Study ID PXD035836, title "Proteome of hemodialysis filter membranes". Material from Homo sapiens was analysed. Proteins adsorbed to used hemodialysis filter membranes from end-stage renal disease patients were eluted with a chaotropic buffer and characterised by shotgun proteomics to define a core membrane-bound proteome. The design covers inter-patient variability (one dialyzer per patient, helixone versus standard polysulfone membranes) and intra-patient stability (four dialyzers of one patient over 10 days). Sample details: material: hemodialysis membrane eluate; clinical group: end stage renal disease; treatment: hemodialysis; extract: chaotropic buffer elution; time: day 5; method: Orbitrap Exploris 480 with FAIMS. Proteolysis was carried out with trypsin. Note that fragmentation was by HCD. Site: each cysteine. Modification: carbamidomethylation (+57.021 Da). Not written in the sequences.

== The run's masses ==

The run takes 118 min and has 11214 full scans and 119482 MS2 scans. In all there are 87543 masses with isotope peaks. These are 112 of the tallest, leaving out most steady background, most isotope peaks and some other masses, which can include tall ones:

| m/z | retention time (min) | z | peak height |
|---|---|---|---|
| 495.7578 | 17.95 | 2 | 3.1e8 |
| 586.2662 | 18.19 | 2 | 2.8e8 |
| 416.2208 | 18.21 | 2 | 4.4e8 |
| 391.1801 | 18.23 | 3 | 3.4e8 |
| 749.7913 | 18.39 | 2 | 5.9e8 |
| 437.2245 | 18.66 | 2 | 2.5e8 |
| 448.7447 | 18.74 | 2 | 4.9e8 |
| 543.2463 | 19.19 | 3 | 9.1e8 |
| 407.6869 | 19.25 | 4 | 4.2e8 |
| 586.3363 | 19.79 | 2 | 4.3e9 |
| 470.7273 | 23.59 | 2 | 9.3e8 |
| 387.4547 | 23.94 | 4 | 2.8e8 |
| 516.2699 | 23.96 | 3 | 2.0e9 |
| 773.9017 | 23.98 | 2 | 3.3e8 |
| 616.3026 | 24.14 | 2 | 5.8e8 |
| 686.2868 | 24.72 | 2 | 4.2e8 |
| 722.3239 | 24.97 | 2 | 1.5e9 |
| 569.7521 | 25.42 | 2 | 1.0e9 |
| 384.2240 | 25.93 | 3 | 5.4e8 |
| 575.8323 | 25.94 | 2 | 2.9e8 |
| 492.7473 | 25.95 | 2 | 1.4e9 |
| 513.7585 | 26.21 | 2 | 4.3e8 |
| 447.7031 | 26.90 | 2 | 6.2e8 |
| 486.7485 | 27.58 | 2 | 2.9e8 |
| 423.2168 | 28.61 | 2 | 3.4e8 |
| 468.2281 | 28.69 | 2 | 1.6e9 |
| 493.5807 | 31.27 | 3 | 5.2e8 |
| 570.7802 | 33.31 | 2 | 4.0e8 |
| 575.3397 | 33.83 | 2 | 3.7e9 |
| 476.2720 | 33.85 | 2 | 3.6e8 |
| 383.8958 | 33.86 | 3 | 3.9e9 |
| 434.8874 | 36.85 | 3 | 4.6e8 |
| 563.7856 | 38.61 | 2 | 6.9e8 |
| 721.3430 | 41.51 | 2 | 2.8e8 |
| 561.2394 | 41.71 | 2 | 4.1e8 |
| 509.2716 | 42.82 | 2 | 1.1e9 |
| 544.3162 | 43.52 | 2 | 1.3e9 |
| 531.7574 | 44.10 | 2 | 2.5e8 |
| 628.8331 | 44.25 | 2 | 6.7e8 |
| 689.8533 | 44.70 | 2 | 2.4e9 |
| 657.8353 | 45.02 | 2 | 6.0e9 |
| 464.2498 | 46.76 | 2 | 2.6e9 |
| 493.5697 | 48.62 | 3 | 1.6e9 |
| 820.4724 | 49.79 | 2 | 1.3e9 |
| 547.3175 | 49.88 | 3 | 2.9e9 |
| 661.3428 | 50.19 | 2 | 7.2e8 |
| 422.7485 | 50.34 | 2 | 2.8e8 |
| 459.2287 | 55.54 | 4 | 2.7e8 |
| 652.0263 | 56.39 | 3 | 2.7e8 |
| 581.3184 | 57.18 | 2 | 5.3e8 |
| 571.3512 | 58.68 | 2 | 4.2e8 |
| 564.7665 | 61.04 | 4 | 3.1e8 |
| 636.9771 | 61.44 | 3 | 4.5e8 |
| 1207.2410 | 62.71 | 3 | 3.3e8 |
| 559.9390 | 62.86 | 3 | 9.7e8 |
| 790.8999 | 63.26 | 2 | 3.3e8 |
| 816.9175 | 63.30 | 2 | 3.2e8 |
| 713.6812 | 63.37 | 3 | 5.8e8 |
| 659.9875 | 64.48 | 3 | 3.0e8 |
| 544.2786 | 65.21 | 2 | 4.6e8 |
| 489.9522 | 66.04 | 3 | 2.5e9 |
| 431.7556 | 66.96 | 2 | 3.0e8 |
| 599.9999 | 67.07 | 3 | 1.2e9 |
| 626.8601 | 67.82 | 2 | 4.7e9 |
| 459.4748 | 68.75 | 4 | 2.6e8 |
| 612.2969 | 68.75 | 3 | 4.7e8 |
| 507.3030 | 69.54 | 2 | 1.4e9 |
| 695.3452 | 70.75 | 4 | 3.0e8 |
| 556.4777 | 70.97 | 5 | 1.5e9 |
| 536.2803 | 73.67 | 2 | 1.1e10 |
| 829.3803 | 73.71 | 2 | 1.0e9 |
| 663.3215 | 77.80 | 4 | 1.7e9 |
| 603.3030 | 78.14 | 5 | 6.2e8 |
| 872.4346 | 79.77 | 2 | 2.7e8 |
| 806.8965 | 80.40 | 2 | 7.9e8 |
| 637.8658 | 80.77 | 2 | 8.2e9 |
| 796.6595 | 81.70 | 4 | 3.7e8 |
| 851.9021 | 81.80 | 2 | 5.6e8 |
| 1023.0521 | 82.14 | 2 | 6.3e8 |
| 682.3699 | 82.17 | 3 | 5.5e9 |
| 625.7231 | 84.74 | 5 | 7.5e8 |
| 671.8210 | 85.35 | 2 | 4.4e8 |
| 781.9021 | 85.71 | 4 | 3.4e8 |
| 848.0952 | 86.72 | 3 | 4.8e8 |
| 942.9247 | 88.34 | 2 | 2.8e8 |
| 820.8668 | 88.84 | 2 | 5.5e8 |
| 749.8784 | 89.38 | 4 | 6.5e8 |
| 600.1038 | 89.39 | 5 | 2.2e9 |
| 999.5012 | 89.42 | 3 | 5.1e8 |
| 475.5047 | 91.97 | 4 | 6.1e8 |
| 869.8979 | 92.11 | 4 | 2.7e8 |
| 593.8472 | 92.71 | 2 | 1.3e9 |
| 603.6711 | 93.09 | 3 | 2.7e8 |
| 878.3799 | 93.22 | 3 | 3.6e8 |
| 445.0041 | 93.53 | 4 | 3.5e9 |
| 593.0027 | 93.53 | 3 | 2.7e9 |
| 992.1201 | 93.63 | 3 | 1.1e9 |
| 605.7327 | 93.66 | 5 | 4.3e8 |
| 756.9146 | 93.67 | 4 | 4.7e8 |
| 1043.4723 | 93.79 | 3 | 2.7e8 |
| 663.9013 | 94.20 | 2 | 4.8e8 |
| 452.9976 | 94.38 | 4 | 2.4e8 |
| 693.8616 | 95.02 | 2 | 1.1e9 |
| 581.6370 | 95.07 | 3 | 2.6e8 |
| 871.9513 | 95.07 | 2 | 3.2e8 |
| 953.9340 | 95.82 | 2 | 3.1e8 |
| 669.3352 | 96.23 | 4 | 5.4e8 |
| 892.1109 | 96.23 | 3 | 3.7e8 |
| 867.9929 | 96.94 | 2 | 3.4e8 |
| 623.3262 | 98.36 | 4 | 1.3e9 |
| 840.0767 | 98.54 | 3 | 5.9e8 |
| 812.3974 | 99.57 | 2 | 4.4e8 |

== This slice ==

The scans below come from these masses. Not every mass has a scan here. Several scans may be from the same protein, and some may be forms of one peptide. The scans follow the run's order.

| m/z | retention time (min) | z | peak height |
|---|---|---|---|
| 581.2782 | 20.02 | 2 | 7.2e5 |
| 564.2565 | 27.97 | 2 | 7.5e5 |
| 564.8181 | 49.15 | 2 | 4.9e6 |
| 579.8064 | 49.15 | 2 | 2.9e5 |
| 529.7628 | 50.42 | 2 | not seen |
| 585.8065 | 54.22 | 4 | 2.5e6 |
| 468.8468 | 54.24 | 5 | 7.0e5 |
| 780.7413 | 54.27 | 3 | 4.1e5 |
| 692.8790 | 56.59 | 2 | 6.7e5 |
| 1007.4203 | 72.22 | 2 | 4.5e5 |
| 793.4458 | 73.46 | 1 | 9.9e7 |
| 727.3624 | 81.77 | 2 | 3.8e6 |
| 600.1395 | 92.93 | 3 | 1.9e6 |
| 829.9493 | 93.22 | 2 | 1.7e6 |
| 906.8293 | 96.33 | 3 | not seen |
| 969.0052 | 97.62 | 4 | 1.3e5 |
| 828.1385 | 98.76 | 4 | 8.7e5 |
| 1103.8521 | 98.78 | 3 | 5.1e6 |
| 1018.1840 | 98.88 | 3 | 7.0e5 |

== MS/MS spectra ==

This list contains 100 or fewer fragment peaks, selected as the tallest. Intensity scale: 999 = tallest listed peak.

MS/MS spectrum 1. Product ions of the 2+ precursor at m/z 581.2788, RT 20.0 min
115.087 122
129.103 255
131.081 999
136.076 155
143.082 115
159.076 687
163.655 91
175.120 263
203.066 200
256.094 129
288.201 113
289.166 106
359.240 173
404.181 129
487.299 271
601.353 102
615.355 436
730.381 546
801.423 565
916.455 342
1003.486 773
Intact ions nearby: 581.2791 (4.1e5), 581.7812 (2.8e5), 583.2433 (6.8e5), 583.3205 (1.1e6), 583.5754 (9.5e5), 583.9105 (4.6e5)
Annotated peaks: 175.120 y1, 288.201 y2, 359.240 y3, 487.299 y4, 615.355 y5, 730.381 y6, 801.423 y7, 916.455 y8, 1003.486 y9, 159.076 b2, 131.081 a2, 203.066 internal SD
Proposed peptides:
#1 SASDADQQALR | 99%
From: Inter-alpha-trypsin inhibitor heavy chain H4 (ITIH4, Q14624)

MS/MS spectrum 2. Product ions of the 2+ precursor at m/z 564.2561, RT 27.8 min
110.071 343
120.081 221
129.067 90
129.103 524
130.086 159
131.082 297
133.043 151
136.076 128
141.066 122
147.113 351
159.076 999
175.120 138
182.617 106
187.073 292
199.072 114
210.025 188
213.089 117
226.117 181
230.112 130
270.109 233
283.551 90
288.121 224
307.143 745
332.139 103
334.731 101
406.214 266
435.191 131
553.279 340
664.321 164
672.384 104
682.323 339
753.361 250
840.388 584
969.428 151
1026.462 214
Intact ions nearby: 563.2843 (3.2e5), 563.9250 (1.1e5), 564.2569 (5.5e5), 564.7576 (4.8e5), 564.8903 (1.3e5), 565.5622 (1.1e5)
Annotated peaks: 147.113 y1, 307.143 y2, 406.214 y3, 553.279 y4, 682.323 y5, 753.361 y6, 840.388 y7, 969.428 y8, 1026.462 y9, 159.076 b2, 288.121 b3, 129.103 y1-H2O, 130.086 y1-NH3, 664.321 y5-H2O, 141.066 b2-H2O, 270.109 b3-H2O, 131.082 a2, 187.073 internal GE, 120.081 imm F, 133.043 imm C(cam)
Proposed peptides:
#1 TGESAEFVCK | 99%
From: Complement factor H-related protein 1 (CFHR1, Q03591)

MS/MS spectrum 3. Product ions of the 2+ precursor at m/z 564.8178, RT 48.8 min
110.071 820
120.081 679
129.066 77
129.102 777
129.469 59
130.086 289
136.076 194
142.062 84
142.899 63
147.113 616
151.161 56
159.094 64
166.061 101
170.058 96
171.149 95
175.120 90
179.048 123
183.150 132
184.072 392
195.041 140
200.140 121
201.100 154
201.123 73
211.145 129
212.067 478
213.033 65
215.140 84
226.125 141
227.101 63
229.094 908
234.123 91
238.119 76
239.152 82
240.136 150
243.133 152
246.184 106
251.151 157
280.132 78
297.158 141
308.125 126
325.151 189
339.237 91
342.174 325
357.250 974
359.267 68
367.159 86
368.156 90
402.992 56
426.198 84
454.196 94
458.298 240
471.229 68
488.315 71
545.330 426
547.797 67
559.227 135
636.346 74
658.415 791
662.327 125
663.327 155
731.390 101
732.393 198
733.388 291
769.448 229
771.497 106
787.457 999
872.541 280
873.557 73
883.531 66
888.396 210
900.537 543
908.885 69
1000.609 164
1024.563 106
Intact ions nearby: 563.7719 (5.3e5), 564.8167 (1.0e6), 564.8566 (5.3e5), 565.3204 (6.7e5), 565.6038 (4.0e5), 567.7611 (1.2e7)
Annotated peaks: 147.113 y1, 357.250 y3, 458.298 y4, 545.330 y5, 658.415 y6, 787.457 y7, 900.537 y8, 229.094 b2, 342.174 b3, 129.102 y1-H2O, 130.086 y1-NH3, 339.237 y3-H2O, 769.448 y7-H2O, 212.067 b2-NH3, 325.151 b3-NH3, 454.196 b4-NH3, 201.100 a2, 183.150 internal PL-CO, 201.123 internal LS, 211.145 internal PL, 215.140 internal LE-CO, 243.133 internal LE
Proposed peptides:
#1 NNLELSTPLK | 99%
From: Vitamin K-dependent protein S (PROS1, P07225)

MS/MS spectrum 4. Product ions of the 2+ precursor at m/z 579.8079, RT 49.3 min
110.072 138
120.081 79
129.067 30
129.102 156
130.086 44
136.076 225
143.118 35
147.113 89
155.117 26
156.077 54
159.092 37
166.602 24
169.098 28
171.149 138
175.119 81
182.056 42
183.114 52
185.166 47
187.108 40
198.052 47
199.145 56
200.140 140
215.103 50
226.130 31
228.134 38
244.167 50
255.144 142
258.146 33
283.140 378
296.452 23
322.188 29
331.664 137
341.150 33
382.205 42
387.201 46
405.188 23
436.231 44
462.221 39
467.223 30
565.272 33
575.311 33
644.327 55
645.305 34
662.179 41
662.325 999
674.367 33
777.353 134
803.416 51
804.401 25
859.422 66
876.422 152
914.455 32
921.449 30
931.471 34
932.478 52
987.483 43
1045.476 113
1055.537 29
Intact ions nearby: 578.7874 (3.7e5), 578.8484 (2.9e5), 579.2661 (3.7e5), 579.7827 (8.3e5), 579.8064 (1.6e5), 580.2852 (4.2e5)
Annotated peaks: 147.113 y1, 462.221 y4, 575.311 y5, 674.367 y6, 803.416 y7, 931.471 y8, 228.134 b2, 129.102 y1-H2O, 130.086 y1-NH3, 258.146 y2-H2O, 914.455 y8-NH3, 467.223 b4-H2O, 200.140 a2
Proposed peptides:
#1 NLQEVLGEEK | 90%
From: Tyrosine--tRNA ligase, cytoplasmic (YARS1, P54577)

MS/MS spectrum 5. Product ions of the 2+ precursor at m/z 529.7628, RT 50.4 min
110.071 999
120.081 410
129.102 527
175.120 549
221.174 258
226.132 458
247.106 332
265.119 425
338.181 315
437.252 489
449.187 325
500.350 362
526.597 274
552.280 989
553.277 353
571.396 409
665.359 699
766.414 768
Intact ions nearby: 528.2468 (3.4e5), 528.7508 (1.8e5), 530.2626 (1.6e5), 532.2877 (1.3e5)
Annotated peaks: 175.120 y1, 338.181 y2, 437.252 y3, 552.280 y4, 665.359 y5, 766.414 y6, 265.119 a2
Proposed peptides:
#1 EYTLDVYR | 99%
From: Tyrosine--tRNA ligase, cytoplasmic (YARS1, P54577)

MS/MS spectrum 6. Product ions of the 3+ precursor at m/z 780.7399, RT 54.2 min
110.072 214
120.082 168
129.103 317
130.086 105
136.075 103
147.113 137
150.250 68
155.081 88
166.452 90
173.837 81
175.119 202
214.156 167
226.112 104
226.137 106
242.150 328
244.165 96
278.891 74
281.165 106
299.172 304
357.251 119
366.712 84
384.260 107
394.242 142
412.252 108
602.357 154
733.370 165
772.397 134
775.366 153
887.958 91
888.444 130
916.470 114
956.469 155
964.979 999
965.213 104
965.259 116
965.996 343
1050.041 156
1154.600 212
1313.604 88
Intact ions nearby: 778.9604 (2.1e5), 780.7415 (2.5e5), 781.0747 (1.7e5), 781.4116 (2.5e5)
Annotated peaks: 175.119 y1, 1154.600 y9, 887.958 y15++, 916.470 y16++, 964.979 y17++, 1050.041 y19++, 242.150 b2, 299.172 b3, 412.252 b4, 733.370 b15++, 956.469 y17-NH3++, 281.165 b3-H2O, 394.242 b4-H2O, 214.156 a2, 384.260 a4, 155.081 internal PG, 110.072 imm H, 120.082 imm F, 136.075 imm Y
Proposed peptides:
#1 QLGLPGPPDVPDHAAYHPFRR | 90%
From: Inter-alpha-trypsin inhibitor heavy chain H4 (ITIH4, Q14624)

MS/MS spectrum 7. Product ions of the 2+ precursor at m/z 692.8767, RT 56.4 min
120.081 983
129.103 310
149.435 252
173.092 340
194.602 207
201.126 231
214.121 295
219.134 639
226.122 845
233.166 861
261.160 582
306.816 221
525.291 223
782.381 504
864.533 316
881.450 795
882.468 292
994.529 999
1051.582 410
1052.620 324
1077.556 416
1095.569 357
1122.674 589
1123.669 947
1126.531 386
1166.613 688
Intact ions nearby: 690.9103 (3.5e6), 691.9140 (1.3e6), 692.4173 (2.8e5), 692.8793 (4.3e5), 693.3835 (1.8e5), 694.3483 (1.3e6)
Annotated peaks: 219.134 y2, 782.381 b7, 881.450 b8, 994.529 b9, 1095.569 b10, 1166.613 b11, 201.126 y2-H2O, 1077.556 b10-H2O
Proposed peptides:
#1 LQDRGPDVLTATV | 90%
From: Inter-alpha-trypsin inhibitor heavy chain H4 (ITIH4, Q14624)

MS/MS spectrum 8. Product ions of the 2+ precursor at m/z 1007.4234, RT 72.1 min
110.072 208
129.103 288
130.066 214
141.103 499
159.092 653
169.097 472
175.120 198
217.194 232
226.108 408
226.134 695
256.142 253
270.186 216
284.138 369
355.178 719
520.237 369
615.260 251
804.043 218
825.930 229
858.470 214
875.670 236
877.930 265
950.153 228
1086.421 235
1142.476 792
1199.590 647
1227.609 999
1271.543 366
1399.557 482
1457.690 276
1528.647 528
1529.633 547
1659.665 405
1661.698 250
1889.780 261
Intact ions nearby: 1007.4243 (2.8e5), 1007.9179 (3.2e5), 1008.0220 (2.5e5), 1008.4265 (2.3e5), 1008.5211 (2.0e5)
Annotated peaks: 520.237 y4, 1142.476 y9, 1399.557 y11, 1659.665 y13, 169.097 b2, 355.178 b3, 615.260 b5, 141.103 a2, 284.138 internal PW, 159.092 imm W
Proposed peptides:
#1 APWMEQEGSEYWDRET | 90%
From: HLA class I histocompatibility antigen, alpha chain E (HLA-E, P13747)

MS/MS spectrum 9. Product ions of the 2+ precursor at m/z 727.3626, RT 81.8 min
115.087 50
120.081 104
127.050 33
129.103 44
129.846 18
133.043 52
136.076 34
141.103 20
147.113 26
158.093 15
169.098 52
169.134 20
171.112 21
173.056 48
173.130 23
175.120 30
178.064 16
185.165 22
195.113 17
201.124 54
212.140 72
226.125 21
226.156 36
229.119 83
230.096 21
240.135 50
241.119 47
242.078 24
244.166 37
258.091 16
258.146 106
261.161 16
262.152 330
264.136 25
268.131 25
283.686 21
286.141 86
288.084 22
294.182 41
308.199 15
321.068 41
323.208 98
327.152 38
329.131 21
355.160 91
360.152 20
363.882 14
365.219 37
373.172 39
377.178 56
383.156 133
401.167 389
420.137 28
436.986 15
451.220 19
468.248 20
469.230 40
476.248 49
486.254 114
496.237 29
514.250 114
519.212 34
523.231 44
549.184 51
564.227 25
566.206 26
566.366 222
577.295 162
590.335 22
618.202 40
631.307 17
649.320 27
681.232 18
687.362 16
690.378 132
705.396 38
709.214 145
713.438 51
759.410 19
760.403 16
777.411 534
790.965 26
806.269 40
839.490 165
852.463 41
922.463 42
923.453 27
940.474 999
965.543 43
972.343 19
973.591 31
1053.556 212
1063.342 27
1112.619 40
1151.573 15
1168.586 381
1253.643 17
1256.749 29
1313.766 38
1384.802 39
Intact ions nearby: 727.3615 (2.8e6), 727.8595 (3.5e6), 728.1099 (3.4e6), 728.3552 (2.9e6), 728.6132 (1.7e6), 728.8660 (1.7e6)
Annotated peaks: 175.120 y1, 262.152 y2, 377.178 y3, 476.248 y4, 577.295 y5, 690.378 y6, 777.411 y7, 940.474 y8, 1053.556 y9, 1168.586 y10, 173.056 b2, 286.141 b3, 401.167 b4, 514.250 b5, 158.093 y1-NH3, 360.152 y3-NH3, 922.463 y8-H2O, 923.453 y8-NH3, 268.131 b3-H2O, 383.156 b4-H2O, 496.237 b5-H2O, 258.146 a3, 373.172 a4, 486.254 a5, 171.112 internal GI, 173.130 internal SL-CO, 201.124 internal SL, 229.119 internal ID, 136.076 imm Y
Proposed peptides:
#1 N(+0.98)GIDIYSLTVDSR | 99%
From: Inter-alpha-trypsin inhibitor heavy chain H4 (ITIH4, Q14624)

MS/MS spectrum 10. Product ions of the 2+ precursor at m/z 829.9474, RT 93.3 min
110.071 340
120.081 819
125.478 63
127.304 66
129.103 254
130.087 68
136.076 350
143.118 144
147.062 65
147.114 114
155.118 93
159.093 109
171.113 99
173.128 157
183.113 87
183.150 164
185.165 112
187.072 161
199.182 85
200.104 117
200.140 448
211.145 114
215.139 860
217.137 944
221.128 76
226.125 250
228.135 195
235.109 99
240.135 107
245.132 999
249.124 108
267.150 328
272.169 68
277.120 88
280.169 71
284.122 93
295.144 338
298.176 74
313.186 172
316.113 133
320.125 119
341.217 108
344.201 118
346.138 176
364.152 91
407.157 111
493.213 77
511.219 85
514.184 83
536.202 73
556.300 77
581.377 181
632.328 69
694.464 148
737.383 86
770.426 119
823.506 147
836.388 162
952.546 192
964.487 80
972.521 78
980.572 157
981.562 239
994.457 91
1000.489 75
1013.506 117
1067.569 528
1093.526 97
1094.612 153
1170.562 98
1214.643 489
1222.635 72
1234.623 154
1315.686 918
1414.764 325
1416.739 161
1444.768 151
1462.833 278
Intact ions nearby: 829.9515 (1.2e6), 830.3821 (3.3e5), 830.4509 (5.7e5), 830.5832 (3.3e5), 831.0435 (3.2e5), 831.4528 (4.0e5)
Annotated peaks: 215.139 y2, 581.377 y5, 694.464 y6, 823.506 y7, 952.546 y8, 1067.569 y9, 1214.643 y10, 1315.686 y11, 1414.764 y12, 245.132 b2, 344.201 b3, 836.388 b7, 1234.623 b10, 1444.768 b12, 217.137 a2, 183.150 internal PL-CO, 211.145 internal PL, 221.128 internal TF-CO, 249.124 internal TF, 346.138 internal TFD-H2O, 364.152 internal TFD, 120.081 imm F
Proposed peptides:
#1 MLVTFDEELRPLPV | 99%
From: 26S proteasome non-ATPase regulatory subunit 2 (PSMD2, Q13200)

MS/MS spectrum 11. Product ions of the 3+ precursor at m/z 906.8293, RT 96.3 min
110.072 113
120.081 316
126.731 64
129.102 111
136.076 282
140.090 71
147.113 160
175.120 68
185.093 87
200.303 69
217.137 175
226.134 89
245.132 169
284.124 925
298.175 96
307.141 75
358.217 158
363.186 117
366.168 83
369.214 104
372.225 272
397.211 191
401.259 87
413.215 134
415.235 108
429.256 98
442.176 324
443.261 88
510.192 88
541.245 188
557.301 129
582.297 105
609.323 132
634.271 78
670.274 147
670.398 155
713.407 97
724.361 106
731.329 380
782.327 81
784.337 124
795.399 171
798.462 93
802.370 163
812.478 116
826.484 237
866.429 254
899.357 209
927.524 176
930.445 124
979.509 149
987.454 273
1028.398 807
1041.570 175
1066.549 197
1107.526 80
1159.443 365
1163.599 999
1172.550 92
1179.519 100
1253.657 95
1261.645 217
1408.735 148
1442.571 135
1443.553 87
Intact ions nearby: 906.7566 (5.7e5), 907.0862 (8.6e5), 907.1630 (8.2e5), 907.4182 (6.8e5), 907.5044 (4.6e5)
Annotated peaks: 147.113 y1, 372.225 y3, 443.261 y4, 557.301 y5, 670.398 y6, 826.484 y8, 927.524 y9, 1041.570 y10, 1261.645 y12, 1408.735 y13, 245.132 b2, 358.217 b3, 429.256 b4, 713.407 b8, 812.478 b9, 129.102 y1-H2O, 217.137 a2, 401.259 a4, 120.081 imm F, 136.076 imm Y
Proposed peptides:
#1 LMLAVGGAVLGSLQFGYNTGVINAPQK | 99%
From: Solute carrier family 2, facilitated glucose transporter member 1 (SLC2A1, P11166)

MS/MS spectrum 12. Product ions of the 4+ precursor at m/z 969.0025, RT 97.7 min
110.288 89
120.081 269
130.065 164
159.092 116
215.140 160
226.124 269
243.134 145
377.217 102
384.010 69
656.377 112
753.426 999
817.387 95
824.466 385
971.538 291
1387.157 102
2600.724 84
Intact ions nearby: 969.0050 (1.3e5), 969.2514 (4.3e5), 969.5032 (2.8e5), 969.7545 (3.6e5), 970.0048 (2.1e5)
Annotated peaks: 656.377 y6, 753.426 y7, 377.217 y7++, 824.466 y8, 971.538 y9, 243.134 b2, 817.387 b7, 215.140 a2, 120.081 imm F, 159.092 imm W
Proposed peptides:
#1 LEPDPQHPGAWLPLLSN(+0.98)GPHASSLWSLFAPSSPIPR | 50%
#2 LEPDPQHPGAWLPLLSNGPHASSLWSLFAPSSPIPR selected as M+1 | 10%
From: ADAMTS-like protein 4 (ADAMTSL4, Q6UY14), if the peptide is right

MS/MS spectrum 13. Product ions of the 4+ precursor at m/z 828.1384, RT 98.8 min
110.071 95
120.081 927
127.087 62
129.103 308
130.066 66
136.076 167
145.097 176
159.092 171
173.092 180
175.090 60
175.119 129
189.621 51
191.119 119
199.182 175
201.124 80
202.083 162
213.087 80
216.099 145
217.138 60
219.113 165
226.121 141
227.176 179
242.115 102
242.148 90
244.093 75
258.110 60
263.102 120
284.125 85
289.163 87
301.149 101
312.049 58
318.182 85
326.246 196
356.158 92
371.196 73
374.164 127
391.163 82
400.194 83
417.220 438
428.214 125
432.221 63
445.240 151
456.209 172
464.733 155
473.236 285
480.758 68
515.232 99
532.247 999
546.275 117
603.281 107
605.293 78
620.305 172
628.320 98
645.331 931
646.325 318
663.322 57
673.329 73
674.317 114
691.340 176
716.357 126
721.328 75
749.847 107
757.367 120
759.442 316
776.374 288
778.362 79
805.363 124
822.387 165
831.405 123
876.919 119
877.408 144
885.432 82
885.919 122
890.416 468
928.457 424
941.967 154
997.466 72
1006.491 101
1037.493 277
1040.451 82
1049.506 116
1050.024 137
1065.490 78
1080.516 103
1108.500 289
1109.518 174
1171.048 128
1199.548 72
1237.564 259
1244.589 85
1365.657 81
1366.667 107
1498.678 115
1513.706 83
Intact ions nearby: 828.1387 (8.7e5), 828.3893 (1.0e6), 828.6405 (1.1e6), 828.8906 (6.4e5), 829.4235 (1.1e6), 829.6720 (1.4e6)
Annotated peaks: 175.119 y1, 289.163 y2, 417.220 y3, 532.247 y4, 645.331 y5, 776.374 y6, 890.416 y7, 1037.493 y8, 1237.564 y10, 1365.657 y11, 885.432 y14++, 941.967 y15++, 628.320 y15+++, 1049.506 y17++, 1171.048 y19++, 1244.589 y20++, 173.092 b2, 374.164 b4, 473.236 b5, 620.305 b6, 691.340 b7, 822.387 b8, 400.194 y3-NH3, 258.110 y4-NH3++, 876.919 y14-NH3++, 997.466 y16-NH3++, 242.115 b3-H2O, 356.158 b4-H2O, 456.209 b5-NH3, 603.281 b6-NH3, 673.329 b7-H2O, 674.317 b7-NH3, 805.363 b8-NH3, 145.097 a2, 445.240 a5, 191.119 internal FA-CO, 202.083 internal SN, 216.099 internal QS, 219.113 internal FA, 242.148 internal QI, 244.093 internal DQ, 263.102 internal FD, 301.149 internal SNV, 318.182 internal VFA, 371.196 internal IQE, 391.163 internal FDQ, 432.221 internal NVFA, 120.081 imm F, 1366.667 y11 isotope
Proposed peptides:
#1 ATSNVFAMFDQSQIQEFKEAFNMIDQNR | 99%
From: Myosin regulatory light polypeptide 9 (MYL9, P24844) (or a close relative)

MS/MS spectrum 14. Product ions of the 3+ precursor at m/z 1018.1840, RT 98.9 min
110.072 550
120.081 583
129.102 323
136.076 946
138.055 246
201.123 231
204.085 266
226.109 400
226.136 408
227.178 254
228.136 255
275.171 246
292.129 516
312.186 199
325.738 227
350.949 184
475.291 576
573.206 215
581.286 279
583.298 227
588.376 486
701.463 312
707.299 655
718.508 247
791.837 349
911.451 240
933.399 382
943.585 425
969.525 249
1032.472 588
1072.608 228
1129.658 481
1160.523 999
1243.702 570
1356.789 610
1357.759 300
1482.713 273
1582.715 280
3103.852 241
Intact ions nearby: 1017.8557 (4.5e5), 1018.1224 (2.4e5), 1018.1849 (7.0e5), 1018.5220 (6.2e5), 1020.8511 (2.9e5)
Annotated peaks: 275.171 y2, 475.291 y4, 588.376 y5, 701.463 y6, 943.585 y8, 1072.608 y9, 1129.658 y10, 1243.702 y11, 1356.789 y12, 707.299 b5, 933.399 b7, 1032.472 b8, 1160.523 b9, 1582.715 b12, 791.837 b12++, 129.102 y1-H2O, 201.123 internal LS, 227.178 internal IL, 228.136 internal VQ, 292.129 internal QY, 136.076 imm Y
Proposed peptides:
#1 EERYEPEVQYQMILNGEEIILSLQK selected as M+1 | 98%
From: ADAM DEC1 (ADAMDEC1, O15204)

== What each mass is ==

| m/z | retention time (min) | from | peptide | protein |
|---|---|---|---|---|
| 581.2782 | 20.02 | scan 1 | SASDADQQALR | ITIH4 |
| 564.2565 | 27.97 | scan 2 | TGESAEFVCK | CFHR1 |
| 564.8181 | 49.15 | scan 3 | NNLELSTPLK | PROS1 |
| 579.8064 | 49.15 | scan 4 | NLQEVLGEEK | YARS1 |
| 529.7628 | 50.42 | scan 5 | EYTLDVYR | YARS1 |
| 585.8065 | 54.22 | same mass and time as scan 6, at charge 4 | QLGLPGPPDVPDHAAYHPFRR | ITIH4 |
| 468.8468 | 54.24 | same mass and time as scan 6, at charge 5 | QLGLPGPPDVPDHAAYHPFRR | ITIH4 |
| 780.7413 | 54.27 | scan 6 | QLGLPGPPDVPDHAAYHPFRR | ITIH4 |
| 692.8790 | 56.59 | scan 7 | LQDRGPDVLTATV | ITIH4 |
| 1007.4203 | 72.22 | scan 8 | APWMEQEGSEYWDRET | HLA-E |
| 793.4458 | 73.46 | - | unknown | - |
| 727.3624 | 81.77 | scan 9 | N(+0.98)GIDIYSLTVDSR | ITIH4 |
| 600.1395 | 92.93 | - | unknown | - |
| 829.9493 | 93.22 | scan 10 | MLVTFDEELRPLPV | PSMD2 |
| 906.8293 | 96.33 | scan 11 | LMLAVGGAVLGSLQFGYNTGVINAPQK | SLC2A1 |
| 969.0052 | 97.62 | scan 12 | LEPDPQHPGAWLPLLSN(+0.98)GPHASSLWSLFAPSSPIPR (uncertain) | ADAMTSL4, if the peptide is right |
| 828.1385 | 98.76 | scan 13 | ATSNVFAMFDQSQIQEFKEAFNMIDQNR | MYL9 (or a close relative) |
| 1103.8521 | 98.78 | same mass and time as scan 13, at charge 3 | ATSNVFAMFDQSQIQEFKEAFNMIDQNR | MYL9 (or a close relative) |
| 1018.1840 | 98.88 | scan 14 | EERYEPEVQYQMILNGEEIILSLQK selected as M+1 | ADAMDEC1 |

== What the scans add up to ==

- Scans 1, 6, 7 and 9: 4 peptides of Inter-alpha-trypsin inhibitor heavy chain H4 (ITIH4, Q14624). These scans cover residues 31-43, 497-509, 562-572 and 669-689 of its 930 residues.
- Scans 4 and 5: 2 peptides of Tyrosine--tRNA ligase, cytoplasmic (YARS1, P54577). These scans cover residues 17-26 and 128-135 of its 528 residues.